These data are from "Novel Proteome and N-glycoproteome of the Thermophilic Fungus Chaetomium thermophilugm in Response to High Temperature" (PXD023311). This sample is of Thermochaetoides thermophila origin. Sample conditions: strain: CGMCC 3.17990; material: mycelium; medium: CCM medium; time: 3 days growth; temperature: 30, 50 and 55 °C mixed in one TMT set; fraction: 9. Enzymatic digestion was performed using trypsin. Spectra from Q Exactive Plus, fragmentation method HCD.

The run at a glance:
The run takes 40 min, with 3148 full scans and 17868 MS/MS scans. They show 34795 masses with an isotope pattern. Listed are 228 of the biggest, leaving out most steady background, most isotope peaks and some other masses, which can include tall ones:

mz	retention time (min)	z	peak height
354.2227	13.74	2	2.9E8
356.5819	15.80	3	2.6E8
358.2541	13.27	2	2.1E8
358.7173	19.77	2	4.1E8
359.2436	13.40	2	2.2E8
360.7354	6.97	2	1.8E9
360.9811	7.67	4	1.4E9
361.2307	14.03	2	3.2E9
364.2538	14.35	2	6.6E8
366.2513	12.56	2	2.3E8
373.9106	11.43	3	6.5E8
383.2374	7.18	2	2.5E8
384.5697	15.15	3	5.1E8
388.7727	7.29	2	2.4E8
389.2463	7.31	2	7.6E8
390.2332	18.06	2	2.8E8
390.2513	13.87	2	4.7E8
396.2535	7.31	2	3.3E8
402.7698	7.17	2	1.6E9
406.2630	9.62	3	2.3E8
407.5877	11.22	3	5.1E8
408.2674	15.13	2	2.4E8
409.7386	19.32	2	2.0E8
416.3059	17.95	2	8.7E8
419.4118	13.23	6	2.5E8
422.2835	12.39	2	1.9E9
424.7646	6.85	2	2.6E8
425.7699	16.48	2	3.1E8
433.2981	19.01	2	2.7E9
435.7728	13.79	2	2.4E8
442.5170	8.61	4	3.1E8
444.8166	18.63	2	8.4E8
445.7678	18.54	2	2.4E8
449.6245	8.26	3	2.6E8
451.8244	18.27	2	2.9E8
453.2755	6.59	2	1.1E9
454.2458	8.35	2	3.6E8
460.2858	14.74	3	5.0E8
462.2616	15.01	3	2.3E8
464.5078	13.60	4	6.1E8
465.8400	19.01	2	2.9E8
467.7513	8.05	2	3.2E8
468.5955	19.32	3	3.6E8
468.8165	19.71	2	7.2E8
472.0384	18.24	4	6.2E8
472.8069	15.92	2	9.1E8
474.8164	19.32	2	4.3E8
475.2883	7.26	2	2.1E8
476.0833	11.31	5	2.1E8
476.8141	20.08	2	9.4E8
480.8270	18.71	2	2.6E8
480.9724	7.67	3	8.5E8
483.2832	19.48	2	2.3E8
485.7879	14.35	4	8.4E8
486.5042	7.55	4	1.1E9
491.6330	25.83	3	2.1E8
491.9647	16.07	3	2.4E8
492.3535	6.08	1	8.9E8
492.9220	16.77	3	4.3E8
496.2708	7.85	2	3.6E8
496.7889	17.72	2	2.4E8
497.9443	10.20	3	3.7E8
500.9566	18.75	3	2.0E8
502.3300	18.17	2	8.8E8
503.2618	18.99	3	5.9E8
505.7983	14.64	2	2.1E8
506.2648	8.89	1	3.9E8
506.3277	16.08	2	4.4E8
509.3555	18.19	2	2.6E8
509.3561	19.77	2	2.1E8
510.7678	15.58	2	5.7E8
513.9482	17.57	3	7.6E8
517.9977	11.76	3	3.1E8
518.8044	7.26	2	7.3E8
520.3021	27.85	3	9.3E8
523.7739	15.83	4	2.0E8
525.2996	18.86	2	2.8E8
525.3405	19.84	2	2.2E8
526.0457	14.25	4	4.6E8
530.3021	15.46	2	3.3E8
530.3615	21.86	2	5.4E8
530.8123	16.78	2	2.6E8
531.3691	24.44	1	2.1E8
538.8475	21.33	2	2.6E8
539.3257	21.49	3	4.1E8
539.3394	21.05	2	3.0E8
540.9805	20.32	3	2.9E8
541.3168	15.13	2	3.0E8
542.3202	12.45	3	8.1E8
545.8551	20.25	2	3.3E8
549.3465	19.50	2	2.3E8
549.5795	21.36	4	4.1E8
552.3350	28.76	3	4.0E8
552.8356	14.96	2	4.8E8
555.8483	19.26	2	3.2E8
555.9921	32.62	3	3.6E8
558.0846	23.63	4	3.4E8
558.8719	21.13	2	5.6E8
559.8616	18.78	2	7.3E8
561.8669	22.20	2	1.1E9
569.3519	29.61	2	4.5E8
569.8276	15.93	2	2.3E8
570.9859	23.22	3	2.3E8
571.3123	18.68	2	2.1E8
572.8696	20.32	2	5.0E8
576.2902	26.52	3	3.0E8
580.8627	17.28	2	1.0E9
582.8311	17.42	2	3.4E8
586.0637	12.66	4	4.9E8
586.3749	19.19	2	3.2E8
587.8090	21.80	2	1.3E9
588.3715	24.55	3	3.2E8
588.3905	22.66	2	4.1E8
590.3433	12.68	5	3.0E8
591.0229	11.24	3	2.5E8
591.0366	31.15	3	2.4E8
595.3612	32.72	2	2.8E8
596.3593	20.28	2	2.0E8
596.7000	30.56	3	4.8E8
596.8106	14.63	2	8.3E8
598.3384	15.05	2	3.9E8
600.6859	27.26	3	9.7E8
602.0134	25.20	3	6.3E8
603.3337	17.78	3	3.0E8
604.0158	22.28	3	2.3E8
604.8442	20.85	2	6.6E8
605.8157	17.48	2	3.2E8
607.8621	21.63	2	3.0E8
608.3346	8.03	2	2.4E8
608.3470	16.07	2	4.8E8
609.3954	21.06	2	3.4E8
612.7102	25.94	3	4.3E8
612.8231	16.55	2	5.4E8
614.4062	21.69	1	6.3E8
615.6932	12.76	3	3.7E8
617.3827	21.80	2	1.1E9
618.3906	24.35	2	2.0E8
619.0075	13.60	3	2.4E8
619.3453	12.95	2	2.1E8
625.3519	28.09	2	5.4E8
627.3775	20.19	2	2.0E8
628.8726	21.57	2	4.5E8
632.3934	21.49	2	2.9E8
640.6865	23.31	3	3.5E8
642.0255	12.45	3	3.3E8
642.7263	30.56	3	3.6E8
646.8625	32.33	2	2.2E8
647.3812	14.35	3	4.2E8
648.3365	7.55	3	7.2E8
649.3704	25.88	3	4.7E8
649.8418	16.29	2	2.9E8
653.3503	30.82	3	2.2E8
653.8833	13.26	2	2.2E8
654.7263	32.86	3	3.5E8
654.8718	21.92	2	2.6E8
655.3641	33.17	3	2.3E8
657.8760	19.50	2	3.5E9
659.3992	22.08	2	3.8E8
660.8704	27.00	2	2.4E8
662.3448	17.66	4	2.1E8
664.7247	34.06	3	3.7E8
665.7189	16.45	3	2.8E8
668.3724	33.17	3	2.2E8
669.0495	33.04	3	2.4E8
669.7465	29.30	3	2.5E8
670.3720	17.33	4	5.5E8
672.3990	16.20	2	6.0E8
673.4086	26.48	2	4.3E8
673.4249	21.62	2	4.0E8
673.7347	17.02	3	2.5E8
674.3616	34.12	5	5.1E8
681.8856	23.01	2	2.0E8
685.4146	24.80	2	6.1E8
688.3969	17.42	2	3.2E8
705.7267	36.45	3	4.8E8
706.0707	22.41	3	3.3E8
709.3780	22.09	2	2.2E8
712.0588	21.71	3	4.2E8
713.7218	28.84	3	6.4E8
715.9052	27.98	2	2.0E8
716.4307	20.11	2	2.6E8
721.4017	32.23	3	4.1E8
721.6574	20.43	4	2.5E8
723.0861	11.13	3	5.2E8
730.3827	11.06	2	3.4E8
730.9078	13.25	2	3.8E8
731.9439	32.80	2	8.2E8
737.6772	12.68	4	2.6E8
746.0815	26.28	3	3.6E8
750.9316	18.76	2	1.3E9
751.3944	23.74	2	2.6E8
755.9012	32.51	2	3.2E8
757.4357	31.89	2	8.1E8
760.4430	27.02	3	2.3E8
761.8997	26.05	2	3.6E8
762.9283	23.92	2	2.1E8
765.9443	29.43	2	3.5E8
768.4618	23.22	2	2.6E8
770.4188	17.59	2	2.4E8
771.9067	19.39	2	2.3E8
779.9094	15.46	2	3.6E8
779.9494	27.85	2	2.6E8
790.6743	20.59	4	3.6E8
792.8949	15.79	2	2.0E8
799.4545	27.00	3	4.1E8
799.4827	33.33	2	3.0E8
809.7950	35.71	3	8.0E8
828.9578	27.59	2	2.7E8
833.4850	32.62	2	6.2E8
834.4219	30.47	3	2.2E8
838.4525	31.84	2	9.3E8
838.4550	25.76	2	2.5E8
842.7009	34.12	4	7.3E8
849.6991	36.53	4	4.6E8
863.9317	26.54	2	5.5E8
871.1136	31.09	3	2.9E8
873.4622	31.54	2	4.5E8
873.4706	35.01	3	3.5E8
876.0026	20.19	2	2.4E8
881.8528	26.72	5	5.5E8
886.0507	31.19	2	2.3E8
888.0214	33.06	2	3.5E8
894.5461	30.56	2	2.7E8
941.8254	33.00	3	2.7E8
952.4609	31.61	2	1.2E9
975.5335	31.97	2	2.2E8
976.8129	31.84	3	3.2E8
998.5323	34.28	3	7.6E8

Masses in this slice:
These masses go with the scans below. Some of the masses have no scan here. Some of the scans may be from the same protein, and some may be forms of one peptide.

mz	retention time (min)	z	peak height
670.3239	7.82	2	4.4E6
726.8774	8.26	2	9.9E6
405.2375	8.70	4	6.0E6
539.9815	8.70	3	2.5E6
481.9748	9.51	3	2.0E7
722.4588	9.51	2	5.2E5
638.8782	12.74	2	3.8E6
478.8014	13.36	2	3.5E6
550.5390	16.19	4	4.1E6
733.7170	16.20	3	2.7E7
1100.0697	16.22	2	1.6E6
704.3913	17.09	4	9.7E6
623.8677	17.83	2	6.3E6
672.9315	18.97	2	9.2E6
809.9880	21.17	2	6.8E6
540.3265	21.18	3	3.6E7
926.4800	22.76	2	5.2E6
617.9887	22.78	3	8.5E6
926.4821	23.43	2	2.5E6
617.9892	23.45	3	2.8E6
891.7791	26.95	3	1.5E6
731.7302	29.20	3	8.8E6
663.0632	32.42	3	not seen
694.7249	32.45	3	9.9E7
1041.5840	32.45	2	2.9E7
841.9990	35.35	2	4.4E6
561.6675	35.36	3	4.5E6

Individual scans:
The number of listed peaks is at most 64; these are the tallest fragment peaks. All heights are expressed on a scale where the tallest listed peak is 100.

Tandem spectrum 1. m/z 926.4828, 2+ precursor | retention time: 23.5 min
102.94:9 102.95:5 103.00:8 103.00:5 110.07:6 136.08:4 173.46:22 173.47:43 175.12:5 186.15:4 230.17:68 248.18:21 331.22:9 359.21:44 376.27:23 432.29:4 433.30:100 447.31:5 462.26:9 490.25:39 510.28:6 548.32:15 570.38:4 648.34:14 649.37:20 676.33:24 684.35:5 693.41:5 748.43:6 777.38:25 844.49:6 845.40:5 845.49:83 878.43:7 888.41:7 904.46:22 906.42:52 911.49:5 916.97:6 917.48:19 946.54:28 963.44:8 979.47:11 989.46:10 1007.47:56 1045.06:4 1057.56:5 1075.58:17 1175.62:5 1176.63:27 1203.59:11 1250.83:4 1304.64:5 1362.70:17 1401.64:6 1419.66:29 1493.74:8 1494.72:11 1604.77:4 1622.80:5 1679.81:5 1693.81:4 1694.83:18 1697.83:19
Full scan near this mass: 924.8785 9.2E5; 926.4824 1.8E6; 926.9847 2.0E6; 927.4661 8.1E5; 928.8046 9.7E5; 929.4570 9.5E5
Proposed sequence: (+229.16)-EMWTETPVTN(+0.98)GK(+229.16) [confident]
Annotated peaks:
376.27 y1+
433.30 y2+
548.32 y3+
649.37 y4+
748.43 y5+
845.49 y6+
946.54 y7+
1075.58 y8+
1176.63 y9+
1362.70 y10+
1493.74 y11+
359.21 b1+
490.25 b2+
676.33 b3+
777.38 b4+
906.42 b5+
1007.47 b6+
1203.59 b8+
1304.64 b9+
1419.66 b10+
1057.56 y8-H2O+
888.41 b5-H2O+
989.46 b6-H2O+
1401.64 b10-H2O+
331.22 a1+
462.26 a2+
648.34 a3+
878.43 a5+
979.47 a6+
917.48 parent-H2O++
230.17 whole tag

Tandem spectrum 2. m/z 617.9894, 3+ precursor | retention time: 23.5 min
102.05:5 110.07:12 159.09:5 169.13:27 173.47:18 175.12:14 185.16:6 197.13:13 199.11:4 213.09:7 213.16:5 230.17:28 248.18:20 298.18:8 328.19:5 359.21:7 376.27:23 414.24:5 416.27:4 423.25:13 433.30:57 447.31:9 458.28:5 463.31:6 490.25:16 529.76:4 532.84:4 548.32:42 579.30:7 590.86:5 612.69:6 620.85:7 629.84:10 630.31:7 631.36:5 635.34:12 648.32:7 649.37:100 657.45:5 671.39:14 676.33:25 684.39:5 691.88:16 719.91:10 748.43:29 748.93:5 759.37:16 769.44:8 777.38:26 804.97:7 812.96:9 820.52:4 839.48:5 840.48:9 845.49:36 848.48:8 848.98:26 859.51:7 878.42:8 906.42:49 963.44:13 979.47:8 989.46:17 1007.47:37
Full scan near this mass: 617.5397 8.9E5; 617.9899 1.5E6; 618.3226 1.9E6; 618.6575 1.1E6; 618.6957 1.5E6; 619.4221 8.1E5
The same neutral mass as scan 1, in a different charge state and at about the same time. The peaks in common include scan 1's b5+, b6+, y1+, y2+, y3+, y4+, y5+ and y6+.
Proposed sequence: (+229.16)-EMWTETPVTN(+0.98)GK(+229.16) [confident]
Annotated peaks:
376.27 y1+
433.30 y2+
548.32 y3+
649.37 y4+
748.43 y5+
845.49 y6+
423.25 y6++
359.21 b1+
490.25 b2+
676.33 b3+
777.38 b4+
906.42 b5+
1007.47 b6+
416.27 y2-NH3+
631.36 y4-H2O+
414.24 y6-H2O++
759.37 b4-H2O+
989.46 b6-H2O+
878.42 a5+
979.47 a6+
169.13 int(PV-CO)
197.13 int(PV)
199.11 int(TP)
298.18 int(TPV)
102.05 imm. E
159.09 imm. W
230.17 whole tag

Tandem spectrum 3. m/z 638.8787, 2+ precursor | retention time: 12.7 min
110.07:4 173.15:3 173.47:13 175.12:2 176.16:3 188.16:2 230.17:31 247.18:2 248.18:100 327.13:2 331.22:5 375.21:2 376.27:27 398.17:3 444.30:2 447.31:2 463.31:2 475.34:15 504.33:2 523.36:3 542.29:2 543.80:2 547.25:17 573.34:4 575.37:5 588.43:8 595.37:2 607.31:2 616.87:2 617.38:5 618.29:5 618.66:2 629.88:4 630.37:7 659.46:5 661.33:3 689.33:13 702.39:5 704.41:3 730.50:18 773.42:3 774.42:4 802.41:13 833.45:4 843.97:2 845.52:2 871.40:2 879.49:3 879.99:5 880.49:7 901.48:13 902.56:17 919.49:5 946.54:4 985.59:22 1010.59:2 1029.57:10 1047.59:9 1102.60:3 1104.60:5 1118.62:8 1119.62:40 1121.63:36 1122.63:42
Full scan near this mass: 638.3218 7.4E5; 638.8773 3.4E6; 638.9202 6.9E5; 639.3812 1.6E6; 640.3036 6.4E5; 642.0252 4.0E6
Proposed sequence: (+229.16)-TLEEAQK(+229.16) [confident]
Annotated peaks:
376.27 y1+
504.33 y2+
575.37 y3+
704.41 y4+
833.45 y5+
946.54 y6+
331.22 b1+
444.30 b2+
573.34 b3+
702.39 b4+
773.42 b5+
901.48 b6+
629.88 parent-H2O++
230.17 whole tag

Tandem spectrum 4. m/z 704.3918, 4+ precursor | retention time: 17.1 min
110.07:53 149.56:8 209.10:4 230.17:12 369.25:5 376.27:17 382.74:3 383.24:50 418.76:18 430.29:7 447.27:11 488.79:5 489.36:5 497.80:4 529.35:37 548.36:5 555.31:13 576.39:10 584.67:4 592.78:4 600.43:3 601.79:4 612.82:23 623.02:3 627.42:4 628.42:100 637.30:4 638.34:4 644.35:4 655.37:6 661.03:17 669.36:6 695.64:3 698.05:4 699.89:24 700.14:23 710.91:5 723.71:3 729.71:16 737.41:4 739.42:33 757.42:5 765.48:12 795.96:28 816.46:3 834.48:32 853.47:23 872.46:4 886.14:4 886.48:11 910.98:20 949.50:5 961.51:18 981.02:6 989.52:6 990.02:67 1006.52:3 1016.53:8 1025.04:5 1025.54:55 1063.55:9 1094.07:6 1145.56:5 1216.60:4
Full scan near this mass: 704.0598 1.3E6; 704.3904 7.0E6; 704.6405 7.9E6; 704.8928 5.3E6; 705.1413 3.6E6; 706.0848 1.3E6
Proposed sequence: (+229.16)-TVVVHAGTDDLGK(+229.16)GGN(+0.98)EESLK(+229.16) [confident]
Annotated peaks:
376.27 y1+
489.36 y2+
576.39 y3+
834.48 y5+
949.50 y6+
1006.52 y7+
1063.55 y8+
710.91 y9++
739.42 y10++
795.96 y11++
853.47 y12++
910.98 y13++
961.51 y14++
990.02 y15++
1025.54 y16++
1094.07 y17++
729.71 y17+++
430.29 b2+
529.35 b3+
628.42 b4+
765.48 b5+
383.24 b5++
418.76 b6++
447.27 b7++
497.80 b8++
555.31 b9++
612.82 b10++
669.36 b11++
584.67 b13+++
661.03 b16+++
816.46 y5-H2O+
981.02 y15-H2O++
1016.53 y16-H2O++
488.79 b8-H2O++
600.43 a4+
699.89 parent-H2O++++
700.14 parent-NH3++++
209.10 int(HA)
110.07 imm. H
230.17 whole tag

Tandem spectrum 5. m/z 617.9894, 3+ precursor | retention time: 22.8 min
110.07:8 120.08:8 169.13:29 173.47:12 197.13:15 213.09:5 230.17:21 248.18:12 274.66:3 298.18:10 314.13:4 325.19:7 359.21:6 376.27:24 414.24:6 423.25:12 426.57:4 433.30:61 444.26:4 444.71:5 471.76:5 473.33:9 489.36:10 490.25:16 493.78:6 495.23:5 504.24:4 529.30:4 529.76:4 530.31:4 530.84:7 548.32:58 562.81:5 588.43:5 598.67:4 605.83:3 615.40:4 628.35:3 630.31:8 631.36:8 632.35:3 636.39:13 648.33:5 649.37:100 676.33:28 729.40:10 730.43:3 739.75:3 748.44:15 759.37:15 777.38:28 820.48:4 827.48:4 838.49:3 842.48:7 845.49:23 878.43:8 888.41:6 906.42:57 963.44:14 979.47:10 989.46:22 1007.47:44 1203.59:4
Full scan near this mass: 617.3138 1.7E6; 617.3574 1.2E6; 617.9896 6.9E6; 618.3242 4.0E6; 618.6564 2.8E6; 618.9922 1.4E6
Same precursor as scan 2. Recurring here: scan 2's b6+, y1+, y2+, y3+, y4+, y5+, y6+ and y6++.
Proposed sequence: (+229.16)-EMWTETPVTN(+0.98)GK(+229.16) [confident]
Annotated peaks:
376.27 y1+
433.30 y2+
548.32 y3+
274.66 y3++
649.37 y4+
325.19 y4++
748.44 y5+
845.49 y6+
423.25 y6++
359.21 b1+
490.25 b2+
676.33 b3+
777.38 b4+
906.42 b5+
1007.47 b6+
1203.59 b8+
530.31 y3-H2O+
631.36 y4-H2O+
632.35 y4-NH3+
730.43 y5-H2O+
827.48 y6-H2O+
414.24 y6-H2O++
759.37 b4-H2O+
888.41 b5-H2O+
989.46 b6-H2O+
878.43 a5+
979.47 a6+
169.13 int(PV-CO)
197.13 int(PV)
298.18 int(TPV)
230.17 whole tag

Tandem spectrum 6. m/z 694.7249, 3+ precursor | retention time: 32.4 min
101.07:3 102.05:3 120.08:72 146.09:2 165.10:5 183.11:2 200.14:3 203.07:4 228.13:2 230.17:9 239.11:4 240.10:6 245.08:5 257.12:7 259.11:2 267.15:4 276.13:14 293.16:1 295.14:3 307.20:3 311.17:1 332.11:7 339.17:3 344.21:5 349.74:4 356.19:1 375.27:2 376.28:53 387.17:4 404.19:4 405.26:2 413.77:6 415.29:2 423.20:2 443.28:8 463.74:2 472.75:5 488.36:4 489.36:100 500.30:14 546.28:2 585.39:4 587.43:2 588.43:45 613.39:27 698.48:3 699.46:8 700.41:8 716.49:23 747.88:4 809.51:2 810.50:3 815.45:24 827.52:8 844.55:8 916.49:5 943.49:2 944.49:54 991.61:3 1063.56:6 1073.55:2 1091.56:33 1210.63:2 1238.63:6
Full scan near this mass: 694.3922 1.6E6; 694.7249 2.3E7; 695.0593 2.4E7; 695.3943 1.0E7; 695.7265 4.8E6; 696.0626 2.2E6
Proposed sequence: (+229.16)-NVGISDEFFQQVIK(+229.16) [confident]
Annotated peaks:
376.28 y1+
489.36 y2+
588.43 y3+
716.49 y4+
844.55 y5+
991.61 y6+
344.21 b1+
443.28 b2+
500.30 b3+
613.39 b4+
700.41 b5+
815.45 b6+
944.49 b7+
1091.56 b8+
1238.63 b9+
698.48 y4-H2O+
699.46 y4-NH3+
827.52 y5-NH3+
1073.55 b8-H2O+
415.29 a2+
585.39 a4+
916.49 a7+
1063.56 a8+
1210.63 a9+
200.14 int(QV-CO)
203.07 int(SD)
228.13 int(QV)
245.08 int(DE)
257.12 int(QQ)
267.15 int(FF-CO)
276.13 int(FQ)
295.14 int(FF)
332.11 int(SDE)
356.19 int(QQV)
404.19 int(FQQ)
423.20 int(FFQ)
101.07 imm. Q
102.05 imm. E
120.08 imm. F
230.17 whole tag

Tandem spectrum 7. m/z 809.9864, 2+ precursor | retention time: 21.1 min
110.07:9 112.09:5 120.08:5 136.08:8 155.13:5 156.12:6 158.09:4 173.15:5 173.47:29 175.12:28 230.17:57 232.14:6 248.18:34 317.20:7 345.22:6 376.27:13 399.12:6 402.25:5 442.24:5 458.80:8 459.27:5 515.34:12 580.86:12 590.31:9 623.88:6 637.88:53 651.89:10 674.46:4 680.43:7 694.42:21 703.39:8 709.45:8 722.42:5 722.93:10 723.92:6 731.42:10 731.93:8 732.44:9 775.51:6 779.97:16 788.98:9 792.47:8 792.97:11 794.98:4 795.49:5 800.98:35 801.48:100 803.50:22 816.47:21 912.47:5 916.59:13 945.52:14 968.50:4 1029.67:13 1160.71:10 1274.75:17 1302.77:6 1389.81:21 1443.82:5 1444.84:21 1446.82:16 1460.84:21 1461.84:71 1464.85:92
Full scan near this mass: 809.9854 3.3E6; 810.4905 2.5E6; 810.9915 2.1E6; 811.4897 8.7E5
Proposed sequence: (+229.16)-SK(+229.16)EILMNIGR [confident]
Annotated peaks:
175.12 y1+
232.14 y2+
345.22 y3+
459.27 y4+
590.31 y5+
703.39 y6+
816.47 y7+
945.52 y8+
1302.77 y9+
651.89 y9++
317.20 b1+
674.46 b2+
803.50 b3+
916.59 b4+
1029.67 b5+
515.34 b5++
1160.71 b6+
580.86 b6++
1274.75 b7+
637.88 b7++
694.42 b8++
722.93 b9++
158.09 y1-NH3+
442.24 y4-NH3+
775.51 a3+
800.98 parent-H2O++
801.48 parent-NH3++
112.09 imm. R-NH3
230.17 whole tag

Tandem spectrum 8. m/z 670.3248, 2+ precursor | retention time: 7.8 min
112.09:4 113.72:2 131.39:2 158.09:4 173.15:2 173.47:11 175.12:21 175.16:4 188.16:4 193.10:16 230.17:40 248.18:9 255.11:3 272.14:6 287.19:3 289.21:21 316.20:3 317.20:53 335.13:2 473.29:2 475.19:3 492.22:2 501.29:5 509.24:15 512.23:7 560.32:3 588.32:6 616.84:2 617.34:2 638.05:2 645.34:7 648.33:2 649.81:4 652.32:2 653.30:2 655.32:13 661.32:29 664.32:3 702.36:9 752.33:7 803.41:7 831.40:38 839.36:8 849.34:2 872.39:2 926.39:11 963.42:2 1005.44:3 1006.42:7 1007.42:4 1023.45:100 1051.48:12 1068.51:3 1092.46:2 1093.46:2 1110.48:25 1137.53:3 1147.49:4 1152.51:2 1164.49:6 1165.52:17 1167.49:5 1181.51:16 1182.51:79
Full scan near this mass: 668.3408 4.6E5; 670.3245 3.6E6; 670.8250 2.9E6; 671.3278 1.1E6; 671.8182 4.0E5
Proposed sequence: none found

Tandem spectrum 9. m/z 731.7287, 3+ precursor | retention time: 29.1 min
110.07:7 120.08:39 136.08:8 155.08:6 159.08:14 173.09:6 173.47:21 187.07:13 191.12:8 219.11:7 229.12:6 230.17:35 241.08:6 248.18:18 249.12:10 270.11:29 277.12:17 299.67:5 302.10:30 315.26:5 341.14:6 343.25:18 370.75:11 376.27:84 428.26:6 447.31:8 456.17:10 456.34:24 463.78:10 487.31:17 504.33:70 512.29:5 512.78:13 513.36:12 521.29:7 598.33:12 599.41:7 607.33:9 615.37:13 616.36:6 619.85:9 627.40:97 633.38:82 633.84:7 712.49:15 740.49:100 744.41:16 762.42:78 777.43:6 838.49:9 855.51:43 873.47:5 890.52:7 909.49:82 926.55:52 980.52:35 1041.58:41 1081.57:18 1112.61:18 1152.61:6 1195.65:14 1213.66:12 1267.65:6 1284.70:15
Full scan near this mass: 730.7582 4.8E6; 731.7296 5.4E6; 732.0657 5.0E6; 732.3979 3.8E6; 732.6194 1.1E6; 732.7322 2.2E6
Proposed sequence: (+229.16)-ILGNLN(+0.98)ADATAFEEQK(+229.16) [confident]
Annotated peaks:
376.27 y1+
504.33 y2+
633.38 y3+
762.42 y4+
909.49 y5+
980.52 y6+
1081.57 y7+
1152.61 y8+
343.25 b1+
456.34 b2+
513.36 b3+
627.40 b4+
740.49 b5+
855.51 b6+
926.55 b7+
1041.58 b8+
1112.61 b9+
1213.66 b10+
1284.70 b11+
487.31 y2-NH3+
615.37 y3-H2O+
744.41 y4-H2O+
838.49 b6-NH3+
1195.65 b10-H2O+
315.26 a1+
599.41 a4+
712.49 a5+
155.08 int(AT-H2O)
159.08 int(N(+0.98)A-CO)
173.09 int(AT)
187.07 int(N(+0.98)A)
191.12 int(AF-CO)
219.11 int(AF)
229.12 int(LN(+0.98))
249.12 int(FE-CO)
277.12 int(FE)
302.10 int(N(+0.98)AD)
120.08 imm. F
230.17 whole tag

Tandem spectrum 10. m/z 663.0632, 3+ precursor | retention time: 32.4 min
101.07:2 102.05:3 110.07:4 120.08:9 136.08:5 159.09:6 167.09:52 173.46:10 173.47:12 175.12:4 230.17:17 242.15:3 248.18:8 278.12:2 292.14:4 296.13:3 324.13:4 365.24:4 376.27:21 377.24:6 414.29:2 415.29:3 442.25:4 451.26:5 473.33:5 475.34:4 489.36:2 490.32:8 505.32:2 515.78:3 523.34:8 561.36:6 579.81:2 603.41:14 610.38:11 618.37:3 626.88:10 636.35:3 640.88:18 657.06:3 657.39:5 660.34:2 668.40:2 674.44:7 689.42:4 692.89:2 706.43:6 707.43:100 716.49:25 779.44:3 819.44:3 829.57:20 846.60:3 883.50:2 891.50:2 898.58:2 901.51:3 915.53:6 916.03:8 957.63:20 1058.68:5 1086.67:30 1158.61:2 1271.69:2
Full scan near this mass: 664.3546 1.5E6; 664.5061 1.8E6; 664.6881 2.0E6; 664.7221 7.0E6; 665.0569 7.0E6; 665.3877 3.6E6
Proposed sequence: (+229.16)-FILLLQEH(+57.02)PSFK(+229.16) [probable]
Annotated peaks:
376.27 y1+
523.34 y2+
610.38 y3+
707.43 y4+
901.51 y5+
451.26 y5++
515.78 y6++
1158.61 y7+
579.81 y7++
1271.69 y8+
636.35 y8++
692.89 y9++
377.24 b1+
490.32 b2+
603.41 b3+
716.49 b4+
829.57 b5+
957.63 b6+
1086.67 b7+
640.88 b8++
689.42 y4-H2O+
883.50 y5-H2O+
442.25 y5-H2O++
1058.68 a7+
657.06 parent-H2O+++
657.39 parent-NH3+++
242.15 int(LQ)
292.14 int(H(+57.02)P)
296.13 int(EH(+57.02)-CO)
324.13 int(EH(+57.02))
101.07 imm. Q
102.05 imm. E
110.07 imm. H
120.08 imm. F
230.17 whole tag

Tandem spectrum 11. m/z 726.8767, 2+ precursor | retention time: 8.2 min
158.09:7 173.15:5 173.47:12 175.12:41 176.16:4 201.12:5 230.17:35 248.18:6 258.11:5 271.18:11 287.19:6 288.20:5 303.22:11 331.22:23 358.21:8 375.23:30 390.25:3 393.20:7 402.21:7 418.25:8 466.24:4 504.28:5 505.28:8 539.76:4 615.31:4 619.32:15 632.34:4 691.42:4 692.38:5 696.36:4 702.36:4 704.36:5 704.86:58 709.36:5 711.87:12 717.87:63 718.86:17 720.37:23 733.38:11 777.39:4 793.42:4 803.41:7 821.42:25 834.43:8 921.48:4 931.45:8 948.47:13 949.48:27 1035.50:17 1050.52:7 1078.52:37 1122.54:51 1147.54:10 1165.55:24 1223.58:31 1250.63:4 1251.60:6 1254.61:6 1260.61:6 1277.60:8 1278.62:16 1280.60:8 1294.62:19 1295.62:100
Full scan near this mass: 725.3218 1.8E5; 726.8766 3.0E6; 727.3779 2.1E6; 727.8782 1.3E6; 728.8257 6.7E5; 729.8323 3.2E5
Proposed sequence: (+229.16)-TSSNTTQESLR [confident]
Annotated peaks:
175.12 y1+
288.20 y2+
375.23 y3+
504.28 y4+
632.34 y5+
733.38 y6+
834.43 y7+
948.47 y8+
1035.50 y9+
1122.54 y10+
331.22 b1+
418.25 b2+
505.28 b3+
619.32 b4+
720.37 b5+
821.42 b6+
949.48 b7+
1078.52 b8+
1165.55 b9+
158.09 y1-NH3+
271.18 y2-NH3+
358.21 y3-NH3+
615.31 y5-NH3+
702.36 b5-H2O+
803.41 b6-H2O+
1147.54 b9-H2O+
303.22 a1+
390.25 a2+
692.38 a5+
793.42 a6+
921.48 a7+
1050.52 a8+
717.87 parent-H2O++
201.12 int(SL)
258.11 int(QE)
230.17 whole tag

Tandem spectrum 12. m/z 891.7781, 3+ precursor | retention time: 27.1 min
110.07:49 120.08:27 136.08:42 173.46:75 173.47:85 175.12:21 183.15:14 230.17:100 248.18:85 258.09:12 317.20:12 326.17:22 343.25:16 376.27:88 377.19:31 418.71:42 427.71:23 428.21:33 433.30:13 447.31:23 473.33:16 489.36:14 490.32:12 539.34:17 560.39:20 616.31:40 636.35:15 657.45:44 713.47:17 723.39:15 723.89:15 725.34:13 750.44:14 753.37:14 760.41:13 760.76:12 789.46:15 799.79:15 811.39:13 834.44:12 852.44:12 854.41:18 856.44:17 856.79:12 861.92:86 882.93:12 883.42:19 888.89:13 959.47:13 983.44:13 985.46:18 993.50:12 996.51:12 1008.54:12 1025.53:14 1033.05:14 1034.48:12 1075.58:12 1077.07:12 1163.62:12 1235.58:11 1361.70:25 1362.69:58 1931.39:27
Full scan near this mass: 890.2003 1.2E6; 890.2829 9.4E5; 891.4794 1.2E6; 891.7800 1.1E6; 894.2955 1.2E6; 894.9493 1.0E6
Proposed sequence: (+229.16)-SSPDHTMPIDPC(+57.02)NLQLLYQGR picked at isotope +2 [probable]
Annotated peaks:
175.12 y1+
636.35 y5+
1361.70 y11+
317.20 b1+
616.31 b4+
753.37 b5+
377.19 b5++
854.41 b6+
427.71 b6++
985.46 b7+
418.71 b6-H2O++
326.17 int(PID)
110.07 imm. H
136.08 imm. Y
230.17 whole tag
428.21 b6++ 13C
1362.69 y11+ 13C

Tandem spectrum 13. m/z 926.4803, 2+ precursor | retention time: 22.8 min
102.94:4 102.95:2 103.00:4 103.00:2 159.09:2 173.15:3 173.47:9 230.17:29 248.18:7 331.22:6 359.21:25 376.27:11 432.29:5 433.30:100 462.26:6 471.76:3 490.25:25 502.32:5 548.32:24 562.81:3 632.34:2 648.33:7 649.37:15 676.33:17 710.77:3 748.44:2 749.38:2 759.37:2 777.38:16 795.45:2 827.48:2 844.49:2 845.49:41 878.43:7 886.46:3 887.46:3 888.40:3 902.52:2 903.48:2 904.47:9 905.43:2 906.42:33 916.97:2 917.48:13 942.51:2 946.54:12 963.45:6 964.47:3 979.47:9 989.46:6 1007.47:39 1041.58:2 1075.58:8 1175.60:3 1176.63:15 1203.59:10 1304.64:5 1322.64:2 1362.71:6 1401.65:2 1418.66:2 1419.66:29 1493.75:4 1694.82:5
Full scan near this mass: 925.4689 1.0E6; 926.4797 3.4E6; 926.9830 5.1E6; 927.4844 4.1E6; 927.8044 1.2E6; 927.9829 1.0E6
Same neutral mass as scan 2, at another charge. Shared peaks include scan 2's b5+, b6+, y1+, y2+, y3+, y4+, y5+ and y6+.
Proposed sequence: (+229.16)-EMWTETPVTN(+0.98)GK(+229.16) [confident]
Annotated peaks:
376.27 y1+
433.30 y2+
548.32 y3+
649.37 y4+
748.44 y5+
845.49 y6+
946.54 y7+
1075.58 y8+
1176.63 y9+
1362.71 y10+
1493.75 y11+
359.21 b1+
490.25 b2+
676.33 b3+
777.38 b4+
906.42 b5+
1007.47 b6+
1203.59 b8+
1304.64 b9+
1419.66 b10+
632.34 y4-NH3+
827.48 y6-H2O+
759.37 b4-H2O+
888.40 b5-H2O+
989.46 b6-H2O+
1401.65 b10-H2O+
331.22 a1+
462.26 a2+
648.33 a3+
749.38 a4+
878.43 a5+
979.47 a6+
1175.60 a8+
917.48 parent-H2O++
159.09 imm. W
230.17 whole tag

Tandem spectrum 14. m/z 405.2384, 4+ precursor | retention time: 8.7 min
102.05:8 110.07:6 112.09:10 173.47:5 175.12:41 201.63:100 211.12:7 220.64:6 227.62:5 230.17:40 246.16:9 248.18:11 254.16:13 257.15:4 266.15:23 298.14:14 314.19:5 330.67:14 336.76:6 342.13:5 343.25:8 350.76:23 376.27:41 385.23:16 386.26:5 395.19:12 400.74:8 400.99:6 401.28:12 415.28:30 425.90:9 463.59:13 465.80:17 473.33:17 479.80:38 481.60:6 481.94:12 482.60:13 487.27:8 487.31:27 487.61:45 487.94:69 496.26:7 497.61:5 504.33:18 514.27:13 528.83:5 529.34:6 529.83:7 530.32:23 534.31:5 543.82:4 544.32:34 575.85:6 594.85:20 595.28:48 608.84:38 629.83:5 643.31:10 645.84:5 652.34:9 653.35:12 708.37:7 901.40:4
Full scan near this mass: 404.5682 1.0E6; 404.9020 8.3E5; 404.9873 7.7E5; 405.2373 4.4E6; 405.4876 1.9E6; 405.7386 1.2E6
Proposed sequence: (+229.16)-LK(+229.16)EEEEARR [confident]
Annotated peaks:
175.12 y1+
201.63 y3++
266.15 y4++
330.67 y5++
395.19 y6++
425.90 y8+++
343.25 b1+
350.76 b2++
415.28 b3++
479.80 b4++
544.32 b5++
608.84 b6++
314.19 y2-NH3+
385.23 y3-NH3+
514.27 y4-NH3+
257.15 y4-H2O++
643.31 y5-NH3+
901.40 y7-NH3+
629.83 y8-NH3++
487.31 int(K(+229.16)E)
102.05 imm. E
112.09 imm. R-NH3
230.17 whole tag

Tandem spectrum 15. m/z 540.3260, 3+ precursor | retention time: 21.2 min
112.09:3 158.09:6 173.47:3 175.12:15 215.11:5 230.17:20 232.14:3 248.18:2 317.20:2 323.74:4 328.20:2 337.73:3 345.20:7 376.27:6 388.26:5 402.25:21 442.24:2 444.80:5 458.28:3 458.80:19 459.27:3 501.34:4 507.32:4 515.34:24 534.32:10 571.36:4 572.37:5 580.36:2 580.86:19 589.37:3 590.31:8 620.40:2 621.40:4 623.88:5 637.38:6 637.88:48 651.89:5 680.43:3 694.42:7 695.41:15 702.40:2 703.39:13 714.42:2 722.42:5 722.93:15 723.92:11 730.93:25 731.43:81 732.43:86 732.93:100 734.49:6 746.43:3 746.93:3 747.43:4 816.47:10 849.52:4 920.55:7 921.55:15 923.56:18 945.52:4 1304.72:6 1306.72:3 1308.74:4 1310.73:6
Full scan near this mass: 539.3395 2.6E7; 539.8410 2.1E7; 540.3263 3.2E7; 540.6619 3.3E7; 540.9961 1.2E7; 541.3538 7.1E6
Same neutral mass as scan 7, at another charge and at about the same time. Shared peaks include scan 7's y1+, y2+, y4+, y5+, y6+, y7+, y8+ and y9++.
Proposed sequence: (+229.16)-SK(+229.16)EILMNIGR [confident]
Annotated peaks:
175.12 y1+
232.14 y2+
459.27 y4+
590.31 y5+
703.39 y6+
816.47 y7+
945.52 y8+
651.89 y9++
317.20 b1+
337.73 b2++
402.25 b3++
458.80 b4++
515.34 b5++
580.86 b6++
637.88 b7++
694.42 b8++
722.93 b9++
158.09 y1-NH3+
215.11 y2-NH3+
328.20 y3-NH3+
442.24 y4-NH3+
714.42 b9-NH3++
534.32 parent-H2O+++
112.09 imm. R-NH3
230.17 whole tag

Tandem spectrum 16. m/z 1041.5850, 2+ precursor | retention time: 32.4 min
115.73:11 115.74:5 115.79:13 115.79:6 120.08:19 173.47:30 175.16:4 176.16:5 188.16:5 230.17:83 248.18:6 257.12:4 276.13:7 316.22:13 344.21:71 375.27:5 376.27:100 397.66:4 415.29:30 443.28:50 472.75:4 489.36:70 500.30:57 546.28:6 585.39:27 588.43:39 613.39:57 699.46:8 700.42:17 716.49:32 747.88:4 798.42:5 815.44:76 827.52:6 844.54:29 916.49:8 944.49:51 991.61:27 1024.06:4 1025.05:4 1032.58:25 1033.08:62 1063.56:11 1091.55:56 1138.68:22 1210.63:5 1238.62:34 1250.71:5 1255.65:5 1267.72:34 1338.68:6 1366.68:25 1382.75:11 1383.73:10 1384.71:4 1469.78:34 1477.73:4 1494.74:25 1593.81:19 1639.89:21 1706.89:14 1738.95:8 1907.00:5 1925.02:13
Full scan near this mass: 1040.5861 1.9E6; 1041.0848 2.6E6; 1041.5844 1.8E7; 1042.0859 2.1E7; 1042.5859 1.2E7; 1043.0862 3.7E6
The same neutral mass as scan 6, in a different charge state and at about the same time. Recurring here: that scan's b8+, b9+, y1+, y2+, y3+, y4+, y5+ and y6+.
Proposed sequence: (+229.16)-NVGISDEFFQQVIK(+229.16) [confident]
Annotated peaks:
376.27 y1+
489.36 y2+
588.43 y3+
716.49 y4+
844.54 y5+
991.61 y6+
1138.68 y7+
1267.72 y8+
1382.75 y9+
1469.78 y10+
1639.89 y12+
1738.95 y13+
344.21 b1+
443.28 b2+
500.30 b3+
613.39 b4+
700.42 b5+
815.44 b6+
944.49 b7+
1091.55 b8+
1238.62 b9+
1366.68 b10+
1494.74 b11+
1593.81 b12+
1706.89 b13+
699.46 y4-NH3+
827.52 y5-NH3+
798.42 b6-NH3+
316.22 a1+
415.29 a2+
585.39 a4+
916.49 a7+
1063.56 a8+
1210.63 a9+
1338.68 a10+
1032.58 parent-H2O++
1033.08 parent-NH3++
257.12 int(QQ)
276.13 int(FQ)
120.08 imm. F
230.17 whole tag

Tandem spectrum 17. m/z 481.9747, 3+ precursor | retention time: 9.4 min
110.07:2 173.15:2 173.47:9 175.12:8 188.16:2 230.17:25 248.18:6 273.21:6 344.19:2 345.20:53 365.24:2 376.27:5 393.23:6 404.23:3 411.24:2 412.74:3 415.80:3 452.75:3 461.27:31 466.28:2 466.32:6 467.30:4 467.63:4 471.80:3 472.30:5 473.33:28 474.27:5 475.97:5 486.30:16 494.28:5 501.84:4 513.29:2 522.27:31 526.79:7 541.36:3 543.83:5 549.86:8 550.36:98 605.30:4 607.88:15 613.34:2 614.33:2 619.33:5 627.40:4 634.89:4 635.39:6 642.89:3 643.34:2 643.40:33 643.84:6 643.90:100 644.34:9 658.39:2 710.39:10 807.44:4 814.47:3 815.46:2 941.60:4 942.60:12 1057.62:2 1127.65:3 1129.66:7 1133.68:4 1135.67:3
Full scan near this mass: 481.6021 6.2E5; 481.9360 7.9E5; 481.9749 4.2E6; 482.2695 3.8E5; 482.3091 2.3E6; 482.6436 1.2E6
Proposed sequence: (+229.16)-DPATK(+229.16)PK(+229.16) [confident]
Annotated peaks:
376.27 y1+
473.33 y2+
415.80 y3++
466.32 y4++
501.84 y5++
550.36 y6++
345.20 b1+
513.29 b3+
614.33 b4+
486.30 b5++
541.36 y6-H2O++
475.97 parent-H2O+++
627.40 int(PATK(+229.16))
230.17 whole tag

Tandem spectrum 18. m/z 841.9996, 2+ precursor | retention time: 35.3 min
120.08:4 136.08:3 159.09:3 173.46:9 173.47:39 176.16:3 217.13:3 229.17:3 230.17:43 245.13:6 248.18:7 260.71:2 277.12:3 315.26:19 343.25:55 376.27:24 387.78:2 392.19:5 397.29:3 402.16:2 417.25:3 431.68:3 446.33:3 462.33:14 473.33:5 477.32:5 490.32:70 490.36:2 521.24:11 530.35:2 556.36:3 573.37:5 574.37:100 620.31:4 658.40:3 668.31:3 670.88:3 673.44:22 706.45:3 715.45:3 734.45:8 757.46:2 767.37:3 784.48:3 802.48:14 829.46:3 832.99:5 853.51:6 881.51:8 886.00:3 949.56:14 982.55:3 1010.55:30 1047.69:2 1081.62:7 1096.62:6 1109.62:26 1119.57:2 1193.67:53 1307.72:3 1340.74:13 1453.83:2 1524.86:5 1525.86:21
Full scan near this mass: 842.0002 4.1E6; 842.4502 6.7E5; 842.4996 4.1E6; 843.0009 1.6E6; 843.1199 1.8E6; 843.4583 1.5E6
Proposed sequence: (+229.16)-LFPFFEVPTK(+229.16) [confident]
Annotated peaks:
376.27 y1+
477.32 y2+
574.37 y3+
673.44 y4+
802.48 y5+
949.56 y6+
1096.62 y7+
1193.67 y8+
1340.74 y9+
670.88 y9++
343.25 b1+
490.32 b2+
734.45 b4+
881.51 b5+
1010.55 b6+
1109.62 b7+
1307.72 b9+
556.36 y3-H2O+
784.48 y5-H2O+
315.26 a1+
462.33 a2+
706.45 a4+
853.51 a5+
1081.62 a7+
832.99 parent-H2O++
217.13 int(FP-CO)
245.13 int(FP)
277.12 int(FE)
392.19 int(FPF)
521.24 int(PFFE)
620.31 int(PFFEV)
120.08 imm. F
230.17 whole tag

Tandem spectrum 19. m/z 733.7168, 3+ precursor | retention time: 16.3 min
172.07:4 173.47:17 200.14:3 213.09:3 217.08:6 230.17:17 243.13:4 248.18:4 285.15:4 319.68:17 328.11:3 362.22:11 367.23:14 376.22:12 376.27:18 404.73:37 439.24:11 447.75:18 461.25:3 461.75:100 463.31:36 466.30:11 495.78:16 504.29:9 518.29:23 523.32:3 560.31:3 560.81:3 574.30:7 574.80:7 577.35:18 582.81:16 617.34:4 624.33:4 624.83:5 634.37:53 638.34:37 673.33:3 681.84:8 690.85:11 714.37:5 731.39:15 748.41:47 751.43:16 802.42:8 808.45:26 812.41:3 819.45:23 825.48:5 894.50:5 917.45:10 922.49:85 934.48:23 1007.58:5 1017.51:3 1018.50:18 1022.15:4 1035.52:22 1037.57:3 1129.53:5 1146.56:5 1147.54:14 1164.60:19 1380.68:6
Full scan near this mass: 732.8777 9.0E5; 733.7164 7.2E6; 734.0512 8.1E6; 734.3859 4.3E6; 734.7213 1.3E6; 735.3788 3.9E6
Proposed sequence: (+229.16)-HVGDLGNIETDANGNSK(+229.16) [confident]
Annotated peaks:
376.27 y1+
463.31 y2+
577.35 y3+
634.37 y4+
748.41 y5+
819.45 y6+
934.48 y7+
1035.52 y8+
367.23 b1+
466.30 b2+
523.32 b3+
638.34 b4+
319.68 b4++
751.43 b5+
376.22 b5++
808.45 b6+
404.73 b6++
922.49 b7+
461.75 b7++
518.29 b8++
582.81 b9++
1380.68 b11+
690.85 b11++
617.34 y4-NH3+
731.39 y5-NH3+
802.42 y6-NH3+
917.45 y7-NH3+
1017.51 y8-H2O+
1018.50 y8-NH3+
1146.56 y9-H2O+
1147.54 y9-NH3+
574.30 b9-NH3++
624.33 b10-H2O++
624.83 b10-NH3++
681.84 b11-H2O++
894.50 a7+
172.07 int(GN)
217.08 int(TD)
243.13 int(IE)
285.15 int(LGN)
230.17 whole tag
574.80 b9-NH3++ 13C

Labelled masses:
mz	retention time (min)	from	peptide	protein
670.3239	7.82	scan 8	not assigned	-
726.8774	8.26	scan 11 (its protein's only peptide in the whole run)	(+229.16)-TSSNTTQESLR	Uncharacterized protein (G0SDQ3) (rests on one peptide)
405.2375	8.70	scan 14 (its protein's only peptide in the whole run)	(+229.16)-LK(+229.16)EEEEARR	Uncharacterized protein (G0RZI0) (rests on one peptide)
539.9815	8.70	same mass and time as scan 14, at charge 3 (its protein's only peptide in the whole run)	(+229.16)-LK(+229.16)EEEEARR	Uncharacterized protein (G0RZI0) (rests on one peptide)
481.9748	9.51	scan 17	(+229.16)-DPATK(+229.16)PK(+229.16)	Fe2OG dioxygenase domain-containing protein (G0SCS9)
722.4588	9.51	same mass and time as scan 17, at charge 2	(+229.16)-DPATK(+229.16)PK(+229.16)	Fe2OG dioxygenase domain-containing protein (G0SCS9)
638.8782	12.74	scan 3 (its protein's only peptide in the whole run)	(+229.16)-TLEEAQK(+229.16)	Sec20 C-terminal domain-containing protein (G0SBP1) (rests on one peptide)
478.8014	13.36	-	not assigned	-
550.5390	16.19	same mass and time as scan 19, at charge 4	(+229.16)-HVGDLGNIETDANGNSK(+229.16)	Superoxide dismutase [Cu-Zn] (G0S1F8)
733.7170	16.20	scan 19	(+229.16)-HVGDLGNIETDANGNSK(+229.16)	Superoxide dismutase [Cu-Zn] (G0S1F8)
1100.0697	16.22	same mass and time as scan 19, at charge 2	(+229.16)-HVGDLGNIETDANGNSK(+229.16)	Superoxide dismutase [Cu-Zn] (G0S1F8)
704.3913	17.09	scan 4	(+229.16)-TVVVHAGTDDLGK(+229.16)GGN(+0.98)EESLK(+229.16)	Superoxide dismutase [Cu-Zn] (G0S1F8)
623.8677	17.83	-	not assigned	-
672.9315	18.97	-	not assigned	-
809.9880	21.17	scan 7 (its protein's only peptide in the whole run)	(+229.16)-SK(+229.16)EILMNIGR	Eukaryotic translation initiation factor 4E-like protein (G0SCU4) (rests on one peptide)
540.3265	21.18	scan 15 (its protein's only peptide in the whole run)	(+229.16)-SK(+229.16)EILMNIGR	Eukaryotic translation initiation factor 4E-like protein (G0SCU4) (rests on one peptide)
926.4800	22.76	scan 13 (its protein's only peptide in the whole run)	(+229.16)-EMWTETPVTN(+0.98)GK(+229.16)	Delta(14)-sterol reductase (G0S405) (rests on one peptide)
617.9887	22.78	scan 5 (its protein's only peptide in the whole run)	(+229.16)-EMWTETPVTN(+0.98)GK(+229.16)	Delta(14)-sterol reductase (G0S405) (rests on one peptide)
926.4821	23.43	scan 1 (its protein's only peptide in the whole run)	(+229.16)-EMWTETPVTN(+0.98)GK(+229.16)	Delta(14)-sterol reductase (G0S405) (rests on one peptide)
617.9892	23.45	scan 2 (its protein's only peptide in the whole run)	(+229.16)-EMWTETPVTN(+0.98)GK(+229.16)	Delta(14)-sterol reductase (G0S405) (rests on one peptide)
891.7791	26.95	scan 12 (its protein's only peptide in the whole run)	(+229.16)-SSPDHTMPIDPC(+57.02)NLQLLYQGR picked at isotope +2	Alpha-L-arabinofuranosidase (G0S6F6) (rests on one peptide)
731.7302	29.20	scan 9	(+229.16)-ILGNLN(+0.98)ADATAFEEQK(+229.16)	Aspartate-semialdehyde dehydrogenase (G0S1T1)
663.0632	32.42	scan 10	(+229.16)-FILLLQEH(+57.02)PSFK(+229.16)	Aspartate-semialdehyde dehydrogenase (G0S1T1)
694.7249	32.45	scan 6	(+229.16)-NVGISDEFFQQVIK(+229.16)	Fe2OG dioxygenase domain-containing protein (G0SCS9)
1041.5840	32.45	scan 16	(+229.16)-NVGISDEFFQQVIK(+229.16)	Fe2OG dioxygenase domain-containing protein (G0SCS9)
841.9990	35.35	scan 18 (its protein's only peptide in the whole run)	(+229.16)-LFPFFEVPTK(+229.16)	protein disulfide-isomerase (G0SC20) (rests on one peptide)
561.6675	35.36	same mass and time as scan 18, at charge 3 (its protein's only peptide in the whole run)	(+229.16)-LFPFFEVPTK(+229.16)	protein disulfide-isomerase (G0SC20) (rests on one peptide)

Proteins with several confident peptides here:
- Scans 4 and 19: 2 peptides of Superoxide dismutase [Cu-Zn] (CTHT_0013440, G0S1F8, Chaetomium thermophilum). These scans cover residues 81-97 and 117-137 of its 154 residues.
- Scans 6, 16 and 17: 2 peptides of Fe2OG dioxygenase domain-containing protein (CTHT_0058300, G0SCS9, Chaetomium thermophilum). These scans cover residues 16-22 and 41-54 of its 390 residues.
- Scans 9 and 10: 2 peptides of Aspartate-semialdehyde dehydrogenase (CTHT_0014710, G0S1T1, Chaetomium thermophilum). These scans cover residues 22-33 and 219-234 of its 362 residues.